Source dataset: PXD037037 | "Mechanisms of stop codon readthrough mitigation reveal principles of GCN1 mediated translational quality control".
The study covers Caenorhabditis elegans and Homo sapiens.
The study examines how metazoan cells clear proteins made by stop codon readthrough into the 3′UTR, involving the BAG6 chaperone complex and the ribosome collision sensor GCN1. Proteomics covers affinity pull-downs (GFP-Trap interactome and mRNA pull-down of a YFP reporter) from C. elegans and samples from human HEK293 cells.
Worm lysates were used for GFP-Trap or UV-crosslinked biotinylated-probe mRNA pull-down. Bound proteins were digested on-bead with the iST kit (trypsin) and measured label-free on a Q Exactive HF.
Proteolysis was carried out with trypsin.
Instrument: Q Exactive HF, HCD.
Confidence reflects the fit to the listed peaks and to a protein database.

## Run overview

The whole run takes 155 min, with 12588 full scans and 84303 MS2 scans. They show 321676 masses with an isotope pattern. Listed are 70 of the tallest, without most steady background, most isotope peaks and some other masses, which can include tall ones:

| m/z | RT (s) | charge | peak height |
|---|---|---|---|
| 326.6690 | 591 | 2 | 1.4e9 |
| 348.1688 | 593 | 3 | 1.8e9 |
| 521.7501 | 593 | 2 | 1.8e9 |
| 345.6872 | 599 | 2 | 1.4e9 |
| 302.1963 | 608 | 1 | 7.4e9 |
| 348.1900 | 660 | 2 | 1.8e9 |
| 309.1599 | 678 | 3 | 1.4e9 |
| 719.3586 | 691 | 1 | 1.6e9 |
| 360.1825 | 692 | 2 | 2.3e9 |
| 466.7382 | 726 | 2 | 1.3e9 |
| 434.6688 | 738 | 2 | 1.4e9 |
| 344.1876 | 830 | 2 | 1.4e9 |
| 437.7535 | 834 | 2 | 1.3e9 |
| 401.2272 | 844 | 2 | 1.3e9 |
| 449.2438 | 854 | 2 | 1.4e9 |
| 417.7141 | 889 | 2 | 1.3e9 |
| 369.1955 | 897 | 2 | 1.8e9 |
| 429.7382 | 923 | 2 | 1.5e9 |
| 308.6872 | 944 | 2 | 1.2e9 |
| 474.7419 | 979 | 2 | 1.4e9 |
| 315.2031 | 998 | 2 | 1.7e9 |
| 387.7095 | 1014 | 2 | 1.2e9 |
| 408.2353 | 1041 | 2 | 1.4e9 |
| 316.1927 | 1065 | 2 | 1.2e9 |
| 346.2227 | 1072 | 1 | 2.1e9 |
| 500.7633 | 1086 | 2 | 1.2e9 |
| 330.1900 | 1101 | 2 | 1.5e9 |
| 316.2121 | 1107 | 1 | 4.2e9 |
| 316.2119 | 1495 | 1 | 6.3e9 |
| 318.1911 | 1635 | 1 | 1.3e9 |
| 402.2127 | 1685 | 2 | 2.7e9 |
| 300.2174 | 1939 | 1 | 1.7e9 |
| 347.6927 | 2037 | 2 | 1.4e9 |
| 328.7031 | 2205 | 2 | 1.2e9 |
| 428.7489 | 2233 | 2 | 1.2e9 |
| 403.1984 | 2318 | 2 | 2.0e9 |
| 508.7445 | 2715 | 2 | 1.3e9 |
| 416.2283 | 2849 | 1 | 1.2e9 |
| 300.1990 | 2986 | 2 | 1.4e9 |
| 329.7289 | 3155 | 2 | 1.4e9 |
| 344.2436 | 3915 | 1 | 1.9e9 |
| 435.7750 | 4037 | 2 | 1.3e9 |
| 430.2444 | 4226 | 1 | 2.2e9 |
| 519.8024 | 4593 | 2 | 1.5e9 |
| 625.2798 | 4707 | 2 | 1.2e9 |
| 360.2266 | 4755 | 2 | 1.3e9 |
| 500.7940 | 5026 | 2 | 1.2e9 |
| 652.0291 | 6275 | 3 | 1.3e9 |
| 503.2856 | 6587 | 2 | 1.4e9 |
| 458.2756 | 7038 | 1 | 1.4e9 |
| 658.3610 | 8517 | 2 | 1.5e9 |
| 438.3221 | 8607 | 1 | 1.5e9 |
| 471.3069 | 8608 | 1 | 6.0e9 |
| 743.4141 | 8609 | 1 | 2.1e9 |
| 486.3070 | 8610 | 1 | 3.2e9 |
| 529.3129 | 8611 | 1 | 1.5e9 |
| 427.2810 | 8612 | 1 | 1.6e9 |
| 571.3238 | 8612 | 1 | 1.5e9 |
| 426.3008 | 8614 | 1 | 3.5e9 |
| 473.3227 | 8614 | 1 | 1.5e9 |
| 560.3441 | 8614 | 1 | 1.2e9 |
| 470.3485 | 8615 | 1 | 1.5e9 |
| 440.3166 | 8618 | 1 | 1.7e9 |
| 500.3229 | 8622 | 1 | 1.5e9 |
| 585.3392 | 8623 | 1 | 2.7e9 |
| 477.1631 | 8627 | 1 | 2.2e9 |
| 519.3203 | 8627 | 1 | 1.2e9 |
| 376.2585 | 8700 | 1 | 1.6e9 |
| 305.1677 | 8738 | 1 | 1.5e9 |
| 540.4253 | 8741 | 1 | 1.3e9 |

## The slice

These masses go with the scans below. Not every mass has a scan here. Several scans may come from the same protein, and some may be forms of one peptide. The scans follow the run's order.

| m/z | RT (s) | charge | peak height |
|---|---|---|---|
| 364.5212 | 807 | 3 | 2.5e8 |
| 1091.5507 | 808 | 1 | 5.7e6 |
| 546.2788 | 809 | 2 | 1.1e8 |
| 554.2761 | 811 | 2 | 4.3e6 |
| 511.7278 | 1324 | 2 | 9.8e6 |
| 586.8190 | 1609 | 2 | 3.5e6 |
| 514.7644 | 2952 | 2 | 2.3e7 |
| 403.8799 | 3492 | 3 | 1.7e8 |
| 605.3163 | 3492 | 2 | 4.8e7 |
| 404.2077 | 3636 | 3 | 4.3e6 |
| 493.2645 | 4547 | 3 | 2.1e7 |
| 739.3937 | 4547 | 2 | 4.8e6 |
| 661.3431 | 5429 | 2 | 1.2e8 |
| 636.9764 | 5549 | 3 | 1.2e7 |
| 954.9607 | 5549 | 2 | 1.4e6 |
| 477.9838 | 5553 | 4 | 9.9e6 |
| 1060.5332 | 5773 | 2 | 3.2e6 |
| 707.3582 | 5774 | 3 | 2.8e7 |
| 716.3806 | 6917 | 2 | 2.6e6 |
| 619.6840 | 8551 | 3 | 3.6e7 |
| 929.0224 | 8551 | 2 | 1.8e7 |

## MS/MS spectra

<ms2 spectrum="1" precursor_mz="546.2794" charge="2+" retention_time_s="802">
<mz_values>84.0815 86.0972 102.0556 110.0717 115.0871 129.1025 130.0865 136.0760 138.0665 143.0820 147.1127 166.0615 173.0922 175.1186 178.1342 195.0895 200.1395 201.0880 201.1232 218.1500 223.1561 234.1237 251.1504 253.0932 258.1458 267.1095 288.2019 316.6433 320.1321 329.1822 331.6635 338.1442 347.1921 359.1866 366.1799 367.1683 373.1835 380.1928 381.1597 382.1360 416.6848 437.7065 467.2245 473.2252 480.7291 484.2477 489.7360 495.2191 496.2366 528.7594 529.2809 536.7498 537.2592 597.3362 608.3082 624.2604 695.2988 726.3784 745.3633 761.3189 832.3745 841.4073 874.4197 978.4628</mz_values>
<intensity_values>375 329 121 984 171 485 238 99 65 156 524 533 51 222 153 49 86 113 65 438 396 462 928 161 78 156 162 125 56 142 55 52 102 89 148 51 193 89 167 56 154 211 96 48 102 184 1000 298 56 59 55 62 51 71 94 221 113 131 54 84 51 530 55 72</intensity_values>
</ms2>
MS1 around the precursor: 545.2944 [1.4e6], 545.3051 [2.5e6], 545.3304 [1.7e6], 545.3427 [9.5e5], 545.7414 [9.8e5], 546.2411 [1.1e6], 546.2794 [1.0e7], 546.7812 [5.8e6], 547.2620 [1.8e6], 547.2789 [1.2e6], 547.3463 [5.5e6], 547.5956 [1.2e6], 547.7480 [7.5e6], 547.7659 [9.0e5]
Candidate: LHDELHEAK [99%]
Protein: Paramyosin (unc-15, P10567)
Identified fragments:
84.0815  imm K-NH3
86.0972  imm L/I
102.0556  imm E
110.0717  imm H
129.1025  y1-H2O
130.0865  y1-NH3
147.1127  y1
173.0922  internal EA-CO
200.1395  y2-H2O
201.0880  internal EA
201.1232  y2-NH3
218.1500  y2
223.1561  a2
251.1504  b2
253.0932  internal HD
267.1095  internal HE
329.1822  y3-H2O
338.1442  internal HEA
347.1921  y3
366.1799  b3
373.1835  b6++
380.1928  internal ELH
382.1360  internal HDE
437.7065  b7++
467.2245  y4-NH3
473.2252  b8++
480.7291  y8-H2O++
484.2477  y4
489.7360  y8++
495.2191  b4
597.3362  y5
608.3082  b5
726.3784  y6
745.3633  b6
841.4073  y7
978.4628  y8

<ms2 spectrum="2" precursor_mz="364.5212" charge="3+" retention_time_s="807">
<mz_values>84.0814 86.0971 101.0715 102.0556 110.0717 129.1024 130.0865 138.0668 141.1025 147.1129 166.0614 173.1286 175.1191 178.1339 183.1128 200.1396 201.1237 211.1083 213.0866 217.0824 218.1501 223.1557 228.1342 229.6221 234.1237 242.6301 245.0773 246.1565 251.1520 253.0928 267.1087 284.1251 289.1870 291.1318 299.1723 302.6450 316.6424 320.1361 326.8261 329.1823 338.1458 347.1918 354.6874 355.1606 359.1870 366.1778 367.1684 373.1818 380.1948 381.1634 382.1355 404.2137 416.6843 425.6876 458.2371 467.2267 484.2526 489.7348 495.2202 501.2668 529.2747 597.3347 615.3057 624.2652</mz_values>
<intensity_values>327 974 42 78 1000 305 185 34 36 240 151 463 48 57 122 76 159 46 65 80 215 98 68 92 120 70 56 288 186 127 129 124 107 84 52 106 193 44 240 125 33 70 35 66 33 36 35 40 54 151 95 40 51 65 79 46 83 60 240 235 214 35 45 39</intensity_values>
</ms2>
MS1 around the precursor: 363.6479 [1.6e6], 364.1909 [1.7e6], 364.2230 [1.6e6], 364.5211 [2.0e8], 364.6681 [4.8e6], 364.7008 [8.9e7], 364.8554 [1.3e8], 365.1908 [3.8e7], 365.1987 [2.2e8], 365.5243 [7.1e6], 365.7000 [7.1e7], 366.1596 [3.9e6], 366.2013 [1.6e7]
Same neutral mass as scan 1, at another charge and at about the same time. Recurring here: that scan's b4, b6++, y1, y2, y3, y4, y5 and y8++.
Candidate: LHDELHEAK [99%]
Protein: Paramyosin (unc-15, P10567)
Identified fragments:
84.0814  imm K-NH3
86.0971  imm L/I
102.0556  imm E
110.0717  imm H
129.1024  y1-H2O
130.0865  y1-NH3
147.1129  y1
200.1396  y2-H2O
201.1237  y2-NH3
217.0824  internal DE-CO
218.1501  y2
223.1557  a2
242.6301  y4++
245.0773  internal DE
251.1520  b2
253.0928  internal HD
267.1087  internal HE
299.1723  y5++
320.1361  internal HEA-H2O
326.8261  y8+++
329.1823  y3-H2O
338.1458  internal HEA
347.1918  y3
354.6874  y6-H2O++
366.1778  b3
373.1818  b6++
380.1948  internal ELH
382.1355  internal HDE
467.2267  y4-NH3
484.2526  y4
489.7348  y8++
495.2202  b4
597.3347  y5

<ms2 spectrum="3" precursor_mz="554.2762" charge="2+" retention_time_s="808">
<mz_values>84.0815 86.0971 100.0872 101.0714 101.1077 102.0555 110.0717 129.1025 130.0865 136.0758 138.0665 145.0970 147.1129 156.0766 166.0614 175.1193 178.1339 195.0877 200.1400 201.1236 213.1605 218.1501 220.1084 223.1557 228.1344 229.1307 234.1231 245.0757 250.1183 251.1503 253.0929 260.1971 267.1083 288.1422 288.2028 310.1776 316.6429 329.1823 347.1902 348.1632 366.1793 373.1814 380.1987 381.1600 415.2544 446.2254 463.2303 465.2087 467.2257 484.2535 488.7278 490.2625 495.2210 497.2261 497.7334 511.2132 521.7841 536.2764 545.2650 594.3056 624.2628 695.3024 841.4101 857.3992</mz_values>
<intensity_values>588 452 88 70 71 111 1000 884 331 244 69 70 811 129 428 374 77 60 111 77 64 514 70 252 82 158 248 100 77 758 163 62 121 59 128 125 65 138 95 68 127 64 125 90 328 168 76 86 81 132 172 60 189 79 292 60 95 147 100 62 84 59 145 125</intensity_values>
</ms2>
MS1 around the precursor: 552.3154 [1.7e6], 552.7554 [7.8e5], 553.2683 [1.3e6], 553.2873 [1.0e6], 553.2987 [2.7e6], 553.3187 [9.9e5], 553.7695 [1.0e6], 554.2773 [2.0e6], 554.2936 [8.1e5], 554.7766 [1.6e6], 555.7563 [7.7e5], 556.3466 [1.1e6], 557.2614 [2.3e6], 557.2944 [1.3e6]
Candidate: no confident match

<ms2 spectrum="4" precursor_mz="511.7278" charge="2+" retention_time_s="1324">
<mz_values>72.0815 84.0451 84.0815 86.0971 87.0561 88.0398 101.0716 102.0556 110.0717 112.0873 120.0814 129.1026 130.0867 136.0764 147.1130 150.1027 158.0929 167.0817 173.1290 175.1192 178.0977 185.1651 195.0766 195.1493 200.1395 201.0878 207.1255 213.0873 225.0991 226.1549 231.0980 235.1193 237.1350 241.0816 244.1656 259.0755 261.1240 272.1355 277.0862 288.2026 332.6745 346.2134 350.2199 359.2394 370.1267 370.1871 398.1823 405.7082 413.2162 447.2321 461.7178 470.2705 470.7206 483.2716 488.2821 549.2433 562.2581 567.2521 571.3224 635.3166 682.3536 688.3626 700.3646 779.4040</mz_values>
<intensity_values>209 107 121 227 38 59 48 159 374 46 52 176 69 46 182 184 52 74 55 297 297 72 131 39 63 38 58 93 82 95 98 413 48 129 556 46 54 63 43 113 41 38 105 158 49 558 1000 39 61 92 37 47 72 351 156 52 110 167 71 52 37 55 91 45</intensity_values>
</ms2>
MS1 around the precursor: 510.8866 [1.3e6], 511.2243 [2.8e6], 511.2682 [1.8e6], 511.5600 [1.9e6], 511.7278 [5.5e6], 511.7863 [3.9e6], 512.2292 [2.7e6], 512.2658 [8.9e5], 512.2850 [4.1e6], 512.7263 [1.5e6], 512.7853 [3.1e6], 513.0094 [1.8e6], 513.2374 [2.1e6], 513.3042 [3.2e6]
Candidate: EEEM[Oxidation]EALR [99%]
Protein: Paramyosin (unc-15, P10567)
Identified fragments:
84.0451  imm E-H2O
86.0971  imm L/I
102.0556  a1
112.0873  imm R-NH3
158.0929  y1-NH3
175.1192  y1
231.0980  a2
241.0816  b2-H2O
288.2026  y2
359.2394  y3
370.1267  b3-H2O
470.2705  y4-H2O
488.2821  y4
571.3224  y5-CH4SO
635.3166  y5
700.3646  y6-CH4SO

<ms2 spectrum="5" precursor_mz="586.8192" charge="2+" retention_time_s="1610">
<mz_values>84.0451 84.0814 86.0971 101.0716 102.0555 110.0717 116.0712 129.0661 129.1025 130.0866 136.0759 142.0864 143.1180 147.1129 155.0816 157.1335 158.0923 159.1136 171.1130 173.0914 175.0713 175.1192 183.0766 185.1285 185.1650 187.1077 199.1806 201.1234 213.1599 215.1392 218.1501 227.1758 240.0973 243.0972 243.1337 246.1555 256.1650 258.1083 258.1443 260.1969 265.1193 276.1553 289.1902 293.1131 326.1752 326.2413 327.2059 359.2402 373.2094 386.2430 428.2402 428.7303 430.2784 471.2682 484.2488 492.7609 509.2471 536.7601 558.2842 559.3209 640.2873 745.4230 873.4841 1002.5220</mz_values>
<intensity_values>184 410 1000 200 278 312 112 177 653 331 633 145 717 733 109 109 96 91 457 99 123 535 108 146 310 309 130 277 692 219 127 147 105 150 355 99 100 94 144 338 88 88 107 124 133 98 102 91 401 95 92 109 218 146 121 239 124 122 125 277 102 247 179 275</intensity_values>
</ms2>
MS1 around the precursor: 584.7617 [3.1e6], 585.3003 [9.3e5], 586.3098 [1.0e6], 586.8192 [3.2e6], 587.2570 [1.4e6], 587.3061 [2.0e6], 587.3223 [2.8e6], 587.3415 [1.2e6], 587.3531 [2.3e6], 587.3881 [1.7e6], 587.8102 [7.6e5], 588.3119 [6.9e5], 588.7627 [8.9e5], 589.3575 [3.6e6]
Candidate: AVEQK[Carboxymethyl]EALAR [75%]
Protein: Paramyosin (unc-15, P10567), if the peptide is right
Identified fragments:
84.0451  imm E-H2O
86.0971  imm L/I
101.0716  imm Q
102.0555  imm E
143.1180  a2
158.0923  y1-NH3
171.1130  b2
175.1192  y1
246.1555  y2
256.1650  internal ALA
359.2402  y3
428.2402  y7-H2O++
428.7303  y7-NH3++
430.2784  y4
492.7609  y8-H2O++
559.3209  y5
745.4230  y6
873.4841  y7
1002.5220  y8

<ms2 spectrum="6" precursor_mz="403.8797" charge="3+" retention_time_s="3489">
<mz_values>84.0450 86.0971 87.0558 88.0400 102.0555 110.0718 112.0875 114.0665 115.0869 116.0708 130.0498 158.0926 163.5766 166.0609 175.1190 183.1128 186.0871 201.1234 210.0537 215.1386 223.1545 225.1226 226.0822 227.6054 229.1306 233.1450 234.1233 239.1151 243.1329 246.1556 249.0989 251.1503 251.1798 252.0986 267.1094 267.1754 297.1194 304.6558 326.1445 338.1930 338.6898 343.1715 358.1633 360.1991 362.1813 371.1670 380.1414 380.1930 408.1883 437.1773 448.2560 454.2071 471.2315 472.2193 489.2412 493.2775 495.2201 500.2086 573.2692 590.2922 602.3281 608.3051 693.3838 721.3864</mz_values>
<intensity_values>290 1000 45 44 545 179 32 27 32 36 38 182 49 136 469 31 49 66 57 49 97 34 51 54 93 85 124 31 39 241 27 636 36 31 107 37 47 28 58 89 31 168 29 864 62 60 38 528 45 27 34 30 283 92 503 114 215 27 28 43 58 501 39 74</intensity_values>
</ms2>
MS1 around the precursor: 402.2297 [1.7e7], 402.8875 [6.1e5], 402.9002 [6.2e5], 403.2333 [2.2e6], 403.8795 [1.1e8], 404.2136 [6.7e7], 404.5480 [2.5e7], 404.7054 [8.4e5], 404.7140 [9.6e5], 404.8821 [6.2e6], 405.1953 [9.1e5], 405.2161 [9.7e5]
Candidate: LHELDLENAR [99%]
Protein: Paramyosin (unc-15, P10567)
Identified fragments:
84.0450  imm E-H2O
86.0971  imm L/I
87.0558  imm N
88.0400  imm D
102.0555  imm E
110.0718  imm H
112.0875  imm R-NH3
158.0926  y1-NH3
175.1190  y1
186.0871  internal NA
215.1386  internal EL-CO
223.1545  a2
225.1226  internal EL-H2O
229.1306  y2-NH3
239.1151  internal HE-CO
243.1329  internal EL
246.1556  y2
249.0989  internal HE-H2O
251.1503  b2
267.1094  internal HE
304.6558  b5++
343.1715  y3-NH3
358.1633  internal ELD
360.1991  y3
362.1813  b3-H2O
380.1930  b3
471.2315  y4-H2O
472.2193  y4-NH3
489.2412  y4
493.2775  b4
495.2201  internal HELD
590.2922  b5-H2O
602.3281  y5
608.3051  b5
721.3864  b6

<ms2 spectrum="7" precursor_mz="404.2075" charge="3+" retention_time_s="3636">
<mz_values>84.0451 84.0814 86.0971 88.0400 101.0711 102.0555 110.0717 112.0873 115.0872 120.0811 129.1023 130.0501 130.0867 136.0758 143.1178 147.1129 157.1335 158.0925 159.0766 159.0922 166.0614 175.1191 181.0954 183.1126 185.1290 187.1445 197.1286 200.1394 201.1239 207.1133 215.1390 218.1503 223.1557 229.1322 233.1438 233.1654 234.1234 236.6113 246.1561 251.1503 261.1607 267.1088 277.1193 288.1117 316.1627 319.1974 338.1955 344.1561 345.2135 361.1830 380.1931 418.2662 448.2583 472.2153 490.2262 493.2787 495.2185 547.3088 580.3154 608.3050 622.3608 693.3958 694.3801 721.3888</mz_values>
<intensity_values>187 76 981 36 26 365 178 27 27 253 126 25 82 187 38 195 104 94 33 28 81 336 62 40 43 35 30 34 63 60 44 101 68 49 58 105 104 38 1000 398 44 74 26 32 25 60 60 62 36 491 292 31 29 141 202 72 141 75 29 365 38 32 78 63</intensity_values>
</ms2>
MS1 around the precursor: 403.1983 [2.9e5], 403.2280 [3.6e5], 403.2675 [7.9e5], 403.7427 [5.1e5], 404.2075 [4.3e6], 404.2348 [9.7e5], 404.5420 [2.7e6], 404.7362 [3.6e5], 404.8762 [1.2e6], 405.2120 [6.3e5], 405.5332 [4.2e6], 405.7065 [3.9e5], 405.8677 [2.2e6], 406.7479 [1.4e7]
Compared with scan 6, the neutral mass is about 0.98 Da heavier. Recurring here: scan 6's b2, b3, b4, b5, b6, y1 and y2. Moved by the same mass: that scan's y3 to 361.1830, y4 to 490.2262.
Candidate: LHELDLEN[Deamidated]AR [99%]
Protein: Paramyosin (unc-15, P10567)
Identified fragments:
84.0451  imm E-H2O
86.0971  imm L/I
88.0400  imm D
102.0555  imm E
110.0717  imm H
112.0873  imm R-NH3
158.0925  y1-NH3
175.1191  y1
181.0954  y3++
223.1557  a2
229.1322  y2-NH3
236.6113  y4-H2O++
246.1561  y2
251.1503  b2
267.1088  internal HE
344.1561  y3-NH3
361.1830  y3
380.1931  b3
472.2153  y4-H2O
490.2262  y4
493.2787  b4
495.2185  internal HELD
608.3050  b5
693.3958  a6
721.3888  b6

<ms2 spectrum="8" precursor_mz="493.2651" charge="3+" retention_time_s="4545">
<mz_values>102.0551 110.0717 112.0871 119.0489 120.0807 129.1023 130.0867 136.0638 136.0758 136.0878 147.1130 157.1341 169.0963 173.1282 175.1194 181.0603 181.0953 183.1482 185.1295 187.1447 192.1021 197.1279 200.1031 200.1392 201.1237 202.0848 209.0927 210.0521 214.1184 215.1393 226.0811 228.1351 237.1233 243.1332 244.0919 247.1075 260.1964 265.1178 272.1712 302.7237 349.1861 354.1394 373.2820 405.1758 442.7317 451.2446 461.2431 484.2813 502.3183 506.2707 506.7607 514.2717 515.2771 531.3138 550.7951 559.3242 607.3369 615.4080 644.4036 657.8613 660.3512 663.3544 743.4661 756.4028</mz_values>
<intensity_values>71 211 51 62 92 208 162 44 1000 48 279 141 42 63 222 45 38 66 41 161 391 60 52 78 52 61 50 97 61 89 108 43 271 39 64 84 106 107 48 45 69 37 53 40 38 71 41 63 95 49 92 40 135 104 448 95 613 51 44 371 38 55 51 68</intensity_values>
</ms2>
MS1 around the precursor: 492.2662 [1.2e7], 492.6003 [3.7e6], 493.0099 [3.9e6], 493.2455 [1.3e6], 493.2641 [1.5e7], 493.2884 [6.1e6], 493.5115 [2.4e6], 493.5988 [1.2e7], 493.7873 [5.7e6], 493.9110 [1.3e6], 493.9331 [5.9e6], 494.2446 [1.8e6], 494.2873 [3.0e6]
Candidate: YTLAQQLEEARR [99%]
Protein: Paramyosin (unc-15, P10567)
Identified fragments:
102.0551  imm E
112.0871  imm R-NH3
136.0758  imm Y
157.1341  internal LA-CO
175.1194  y1
185.1295  internal LA
187.1447  internal TL-CO
197.1279  internal TL-H2O
200.1031  internal AQ
215.1393  internal TL
237.1233  a2
243.1332  internal LE
247.1075  b2-H2O
265.1178  b2
442.7317  y7-NH3++
451.2446  y7++
506.2707  y8-H2O++
506.7607  y8-NH3++
514.2717  y4-NH3
515.2771  y8++
550.7951  y9++
607.3369  y10++
657.8613  y11++
756.4028  y6-NH3

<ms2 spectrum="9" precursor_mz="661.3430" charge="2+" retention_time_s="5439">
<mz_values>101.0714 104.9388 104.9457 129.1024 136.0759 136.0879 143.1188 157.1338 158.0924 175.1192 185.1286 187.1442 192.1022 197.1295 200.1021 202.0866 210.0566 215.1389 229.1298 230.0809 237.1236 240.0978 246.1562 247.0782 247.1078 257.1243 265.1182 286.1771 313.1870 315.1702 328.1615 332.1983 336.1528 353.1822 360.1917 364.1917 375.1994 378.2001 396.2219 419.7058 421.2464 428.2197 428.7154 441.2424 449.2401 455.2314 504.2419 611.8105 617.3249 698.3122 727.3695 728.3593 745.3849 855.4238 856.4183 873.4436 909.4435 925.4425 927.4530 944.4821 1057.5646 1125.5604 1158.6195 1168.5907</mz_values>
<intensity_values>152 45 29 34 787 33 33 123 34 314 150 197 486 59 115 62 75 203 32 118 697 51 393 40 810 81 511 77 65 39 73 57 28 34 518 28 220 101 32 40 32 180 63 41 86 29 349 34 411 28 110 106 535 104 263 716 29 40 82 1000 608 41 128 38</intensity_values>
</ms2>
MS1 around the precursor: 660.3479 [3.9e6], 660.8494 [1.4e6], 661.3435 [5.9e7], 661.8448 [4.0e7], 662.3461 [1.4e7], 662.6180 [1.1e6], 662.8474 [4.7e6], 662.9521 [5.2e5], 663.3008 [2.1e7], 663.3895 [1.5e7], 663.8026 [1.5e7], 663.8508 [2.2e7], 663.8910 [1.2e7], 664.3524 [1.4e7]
Candidate: YTLAQQLEEAR [99%]
Protein: Paramyosin (unc-15, P10567)
Identified fragments:
101.0714  imm Q
136.0759  imm Y
157.1338  internal LA-CO
158.0924  y1-NH3
175.1192  y1
185.1286  internal LA
187.1442  internal TL-CO
197.1295  internal TL-H2O
200.1021  internal AQ
215.1389  internal TL
229.1298  y2-NH3
237.1236  a2
246.1562  y2
247.1078  b2-H2O
257.1243  internal QQ
265.1182  b2
286.1771  internal TLA
313.1870  internal LAQ
328.1615  internal AQQ
360.1917  b3-H2O
364.1917  y6-H2O++
375.1994  y3
378.2001  b3
421.2464  a4
428.2197  y7-H2O++
428.7154  y7-NH3++
449.2401  b4
504.2419  y4
617.3249  y5
727.3695  y6-H2O
728.3593  y6-NH3
745.3849  y6
856.4183  y7-NH3
873.4436  y7
927.4530  y8-NH3
944.4821  y8
1057.5646  y9
1158.6195  y10

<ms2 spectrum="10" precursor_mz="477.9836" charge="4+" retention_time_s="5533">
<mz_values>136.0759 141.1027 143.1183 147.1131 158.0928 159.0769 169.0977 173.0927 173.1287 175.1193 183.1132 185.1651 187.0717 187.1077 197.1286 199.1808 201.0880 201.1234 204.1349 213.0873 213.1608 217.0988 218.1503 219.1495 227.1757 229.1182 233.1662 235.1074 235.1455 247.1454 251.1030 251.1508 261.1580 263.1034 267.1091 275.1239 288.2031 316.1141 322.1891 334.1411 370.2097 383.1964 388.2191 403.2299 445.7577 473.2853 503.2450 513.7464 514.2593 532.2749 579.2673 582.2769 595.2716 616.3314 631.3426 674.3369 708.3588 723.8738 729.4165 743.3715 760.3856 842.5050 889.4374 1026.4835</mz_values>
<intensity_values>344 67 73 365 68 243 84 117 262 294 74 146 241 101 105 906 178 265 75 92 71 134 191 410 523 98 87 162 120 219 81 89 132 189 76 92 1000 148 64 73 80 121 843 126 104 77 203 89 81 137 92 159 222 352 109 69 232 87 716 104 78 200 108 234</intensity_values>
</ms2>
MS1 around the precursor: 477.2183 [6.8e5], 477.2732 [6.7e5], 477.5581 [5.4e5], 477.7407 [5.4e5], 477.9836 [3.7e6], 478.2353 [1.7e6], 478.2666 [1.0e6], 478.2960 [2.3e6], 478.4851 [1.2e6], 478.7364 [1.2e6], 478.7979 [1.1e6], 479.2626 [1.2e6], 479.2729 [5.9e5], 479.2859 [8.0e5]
Candidate: FDAEVALHHEEVEDLR [99%]
Protein: Paramyosin (unc-15, P10567)
Identified fragments:
158.0928  y1-NH3
175.1193  y1
235.1074  a2
263.1034  b2
288.2031  y2
316.1141  internal DAE
322.1891  internal ALH
334.1411  b3
403.2299  y3
513.7464  y8++
514.2593  y4-H2O
532.2749  y4
582.2769  y9++
631.3426  y5
674.3369  y11++
723.8738  y12++
760.3856  y6
889.4374  y7
1026.4835  y8
Probable co-eluting peptide: ILIIDPSGK, 2+, precursor 478.30. Ions: y1 147.1131, y2 204.1349, b2 227.1757, y4 388.2191, y5 503.2450, y6 616.3314, y7 729.4165, y8 842.5050

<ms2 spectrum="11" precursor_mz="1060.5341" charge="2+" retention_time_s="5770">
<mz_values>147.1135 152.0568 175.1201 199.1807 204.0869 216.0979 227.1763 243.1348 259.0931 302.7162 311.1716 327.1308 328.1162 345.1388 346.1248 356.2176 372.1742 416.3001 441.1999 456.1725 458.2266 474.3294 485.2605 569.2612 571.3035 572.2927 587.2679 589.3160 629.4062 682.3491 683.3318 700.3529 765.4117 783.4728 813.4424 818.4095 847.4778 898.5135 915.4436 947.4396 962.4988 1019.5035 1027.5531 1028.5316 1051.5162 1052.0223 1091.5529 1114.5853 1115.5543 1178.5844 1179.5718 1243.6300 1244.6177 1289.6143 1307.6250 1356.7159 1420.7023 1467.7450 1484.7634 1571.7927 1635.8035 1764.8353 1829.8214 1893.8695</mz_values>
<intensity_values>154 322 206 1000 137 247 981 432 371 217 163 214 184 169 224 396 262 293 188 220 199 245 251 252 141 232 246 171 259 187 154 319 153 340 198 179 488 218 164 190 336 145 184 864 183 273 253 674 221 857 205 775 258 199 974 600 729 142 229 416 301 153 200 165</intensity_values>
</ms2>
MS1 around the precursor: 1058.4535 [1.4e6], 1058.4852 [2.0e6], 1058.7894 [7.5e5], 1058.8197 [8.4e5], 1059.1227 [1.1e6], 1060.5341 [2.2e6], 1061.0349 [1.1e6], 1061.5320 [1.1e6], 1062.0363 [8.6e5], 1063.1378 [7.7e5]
Candidate: LLEESQLESEDAM[Oxidation]NVLRK [99%]
Protein: Paramyosin (unc-15, P10567)
Identified fragments:
147.1135  y1
199.1807  a2
216.0979  internal SQ
227.1763  b2
243.1348  internal LE
259.0931  internal EE
327.1308  internal ESQ-H2O
328.1162  internal EES-H2O
345.1388  internal ESQ
346.1248  internal EES
356.2176  b3
372.1742  internal LEE
416.3001  y3
458.2266  internal ESQL
485.2605  b4
572.2927  b5
629.4062  y5
682.3491  b6-H2O
683.3318  b6-NH3
700.3529  b6
813.4424  b7
818.4095  y14++
847.4778  y7
898.5135  y8-CH4SO
915.4436  y16-CH4SO++
947.4396  y16++
962.4988  y8
1027.5531  y9-CH4SO
1028.5316  prec-CH4SO++
1051.5162  prec-H2O++
1052.0223  prec-NH3++
1091.5529  y9
1114.5853  y10-CH4SO
1178.5844  y10
1243.6300  y11-CH4SO
1289.6143  y11-H2O
1307.6250  y11
1356.7159  y12-CH4SO
1420.7023  y12
1484.7634  y13-CH4SO
1571.7927  y14-CH4SO
1635.8035  y14
1764.8353  y15
1893.8695  y16

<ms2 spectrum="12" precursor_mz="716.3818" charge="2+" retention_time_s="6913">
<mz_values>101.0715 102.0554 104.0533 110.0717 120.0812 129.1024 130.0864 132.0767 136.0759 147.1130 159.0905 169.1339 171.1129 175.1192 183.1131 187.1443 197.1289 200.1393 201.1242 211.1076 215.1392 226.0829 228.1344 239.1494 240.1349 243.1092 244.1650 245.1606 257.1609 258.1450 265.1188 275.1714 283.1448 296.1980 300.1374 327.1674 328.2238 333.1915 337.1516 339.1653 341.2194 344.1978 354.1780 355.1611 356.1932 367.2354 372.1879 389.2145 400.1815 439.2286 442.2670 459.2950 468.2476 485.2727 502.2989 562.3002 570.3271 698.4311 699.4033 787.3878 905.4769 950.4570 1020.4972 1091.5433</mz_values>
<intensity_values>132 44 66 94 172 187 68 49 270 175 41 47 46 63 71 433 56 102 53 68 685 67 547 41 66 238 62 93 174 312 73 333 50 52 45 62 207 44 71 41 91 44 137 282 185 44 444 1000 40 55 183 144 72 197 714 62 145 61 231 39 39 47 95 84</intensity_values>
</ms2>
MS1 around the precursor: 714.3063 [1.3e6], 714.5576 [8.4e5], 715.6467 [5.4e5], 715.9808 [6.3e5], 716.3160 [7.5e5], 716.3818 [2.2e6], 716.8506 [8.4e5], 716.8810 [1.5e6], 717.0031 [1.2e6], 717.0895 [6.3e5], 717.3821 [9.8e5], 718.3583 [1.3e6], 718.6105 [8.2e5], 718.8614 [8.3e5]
Candidate: LNLAN[Deamidated]TEITQWK [85%]
Protein: Paramyosin (unc-15, P10567)
Identified fragments:
101.0715  imm Q
102.0554  imm E
129.1024  y1-H2O
130.0864  y1-NH3
147.1130  y1
159.0905  imm W
200.1393  a2
211.1076  b2-NH3
228.1344  b2
333.1915  y2
341.2194  b3
562.3002  y4
905.4769  y7
1020.4972  y8
1091.5433  y9

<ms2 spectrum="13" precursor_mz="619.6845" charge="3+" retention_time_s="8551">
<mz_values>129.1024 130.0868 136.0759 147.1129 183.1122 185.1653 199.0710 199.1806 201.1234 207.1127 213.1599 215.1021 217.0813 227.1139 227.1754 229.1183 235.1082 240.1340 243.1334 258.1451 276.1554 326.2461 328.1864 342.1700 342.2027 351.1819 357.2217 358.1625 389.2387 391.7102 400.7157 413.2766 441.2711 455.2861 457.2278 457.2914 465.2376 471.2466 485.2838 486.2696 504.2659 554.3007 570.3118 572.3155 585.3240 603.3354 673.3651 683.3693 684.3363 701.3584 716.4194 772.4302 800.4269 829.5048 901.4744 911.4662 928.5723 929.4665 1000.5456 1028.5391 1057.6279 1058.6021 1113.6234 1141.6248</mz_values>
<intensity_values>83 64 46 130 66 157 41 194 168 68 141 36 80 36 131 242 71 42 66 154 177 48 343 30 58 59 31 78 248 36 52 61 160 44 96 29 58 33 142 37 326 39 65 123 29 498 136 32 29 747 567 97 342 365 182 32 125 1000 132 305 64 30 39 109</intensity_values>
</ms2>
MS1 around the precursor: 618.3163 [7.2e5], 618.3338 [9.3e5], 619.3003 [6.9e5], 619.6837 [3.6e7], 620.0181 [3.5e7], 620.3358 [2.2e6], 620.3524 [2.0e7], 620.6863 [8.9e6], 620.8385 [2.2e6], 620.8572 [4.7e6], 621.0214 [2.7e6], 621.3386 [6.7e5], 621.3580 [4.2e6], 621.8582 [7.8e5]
Candidate: SRLQSEVEVLIVDLEK [99%]
Protein: Paramyosin (unc-15, P10567)
Identified fragments:
129.1024  y1-H2O
130.0868  y1-NH3
147.1129  y1
185.1653  internal VL-CO
199.0710  internal SE-H2O
199.1806  internal LI-CO
201.1234  internal EV-CO
213.1599  internal VL
215.1021  internal VD
217.0813  internal SE
227.1139  b2-NH3
227.1754  internal LI
229.1183  internal EV
243.1334  internal LE
258.1451  y2-H2O
276.1554  y2
326.2461  internal VLI
328.1864  internal VEV
342.2027  internal EVL
351.1819  b6++
357.2217  b3
358.1625  internal EVE
389.2387  y3
391.7102  b7-H2O++
400.7157  b7++
441.2711  internal VEVL
455.2861  internal EVLI
457.2278  internal EVEV
457.2914  a4
465.2376  b8++
485.2838  b4
504.2659  y4
554.3007  b5-H2O
572.3155  b5
585.3240  y5-H2O
603.3354  y5
673.3651  a6
684.3363  b6-NH3
701.3584  b6
716.4194  y6
772.4302  a7
800.4269  b7
829.5048  y7
901.4744  a8
911.4662  b8-H2O
928.5723  y8
929.4665  b8
1000.5456  a9
1028.5391  b9
1113.6234  a10
1141.6248  b10

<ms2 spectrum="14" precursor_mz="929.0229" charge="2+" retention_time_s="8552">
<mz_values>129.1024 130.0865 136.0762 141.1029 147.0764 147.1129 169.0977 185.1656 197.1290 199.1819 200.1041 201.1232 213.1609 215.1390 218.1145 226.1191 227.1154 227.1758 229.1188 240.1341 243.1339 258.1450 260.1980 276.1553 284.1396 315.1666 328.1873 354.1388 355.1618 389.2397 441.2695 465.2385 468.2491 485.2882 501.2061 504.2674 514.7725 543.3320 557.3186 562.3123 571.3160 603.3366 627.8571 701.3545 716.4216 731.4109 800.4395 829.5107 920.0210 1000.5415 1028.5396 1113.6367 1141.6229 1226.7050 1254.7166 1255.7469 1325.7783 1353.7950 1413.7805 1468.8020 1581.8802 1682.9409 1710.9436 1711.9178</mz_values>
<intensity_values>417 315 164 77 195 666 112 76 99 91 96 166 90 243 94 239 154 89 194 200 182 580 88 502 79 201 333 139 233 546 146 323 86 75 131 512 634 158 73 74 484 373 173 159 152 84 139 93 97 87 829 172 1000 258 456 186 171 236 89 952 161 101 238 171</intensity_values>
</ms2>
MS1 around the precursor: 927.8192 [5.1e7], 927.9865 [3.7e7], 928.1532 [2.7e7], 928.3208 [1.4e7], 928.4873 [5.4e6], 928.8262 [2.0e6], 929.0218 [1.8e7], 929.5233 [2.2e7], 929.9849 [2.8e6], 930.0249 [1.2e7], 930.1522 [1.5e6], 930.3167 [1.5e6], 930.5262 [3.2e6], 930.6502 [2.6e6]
Same neutral mass as scan 13, in a different charge state and at about the same time. The peaks in common include scan 13's b10, y1, y2, y3, y4, y5, y6 and y7.
Candidate: SRLQSEVEVLIVDLEK [99%]
Protein: Paramyosin (unc-15, P10567)
Identified fragments:
129.1024  y1-H2O
130.0865  y1-NH3
147.1129  y1
185.1656  internal VL-CO
199.1819  internal LI-CO
201.1232  internal EV-CO
213.1609  internal VL
215.1390  internal LE-CO
227.1154  b2-NH3
227.1758  internal LI
229.1188  internal EV
243.1339  internal LE
258.1450  y2-H2O
276.1553  y2
328.1873  internal VEV
389.2397  y3
441.2695  internal VEVL
465.2385  b8++
485.2882  b4
504.2674  y4
514.7725  b9++
562.3123  b10-H2O++
571.3160  b10++
603.3366  y5
627.8571  b11++
701.3545  b6
716.4216  y6
829.5107  y7
920.0210  prec-H2O++
1000.5415  a9
1028.5396  b9
1141.6229  b10
1226.7050  a11
1254.7166  b11
1468.8020  b13
1581.8802  b14
1682.9409  a15
1710.9436  b15

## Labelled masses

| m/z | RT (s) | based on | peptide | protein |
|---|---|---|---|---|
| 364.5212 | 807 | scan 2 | LHDELHEAK | unc-15 |
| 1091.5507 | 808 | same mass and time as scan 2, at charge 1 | LHDELHEAK | unc-15 |
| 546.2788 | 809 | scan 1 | LHDELHEAK | unc-15 |
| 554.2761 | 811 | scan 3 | not assigned | - |
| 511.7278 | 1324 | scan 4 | EEEM[Oxidation]EALR | unc-15 |
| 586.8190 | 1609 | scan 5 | AVEQK[Carboxymethyl]EALAR (uncertain) | unc-15, if the peptide is right |
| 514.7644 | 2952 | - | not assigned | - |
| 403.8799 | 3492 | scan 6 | LHELDLENAR | unc-15 |
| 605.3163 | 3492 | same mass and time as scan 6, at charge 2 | LHELDLENAR | unc-15 |
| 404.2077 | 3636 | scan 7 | LHELDLEN[Deamidated]AR | unc-15 |
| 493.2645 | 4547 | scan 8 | YTLAQQLEEARR | unc-15 |
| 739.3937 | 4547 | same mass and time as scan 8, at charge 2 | YTLAQQLEEARR | unc-15 |
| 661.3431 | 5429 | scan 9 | YTLAQQLEEAR | unc-15 |
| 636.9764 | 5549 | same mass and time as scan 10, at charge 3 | FDAEVALHHEEVEDLR | unc-15 |
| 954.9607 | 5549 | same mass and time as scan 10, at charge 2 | FDAEVALHHEEVEDLR | unc-15 |
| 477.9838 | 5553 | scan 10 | FDAEVALHHEEVEDLR | unc-15 |
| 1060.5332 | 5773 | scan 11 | LLEESQLESEDAM[Oxidation]NVLRK | unc-15 |
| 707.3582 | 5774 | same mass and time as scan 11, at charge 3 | LLEESQLESEDAM[Oxidation]NVLRK | unc-15 |
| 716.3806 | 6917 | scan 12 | LNLAN[Deamidated]TEITQWK | unc-15 |
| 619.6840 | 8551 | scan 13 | SRLQSEVEVLIVDLEK | unc-15 |
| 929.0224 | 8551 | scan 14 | SRLQSEVEVLIVDLEK | unc-15 |

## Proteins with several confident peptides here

- Scans 1, 2, 4, 6, 7, 8, 9, 10, 11, 12, 13 and 14: 9 peptides of Paramyosin (unc-15, P10567). These scans cover residues 104-121, 233-244, 288-299, 302-317, 346-361, 432-440, 450-459 and 507-514 of its 872 residues. Scan 5 may belong here too.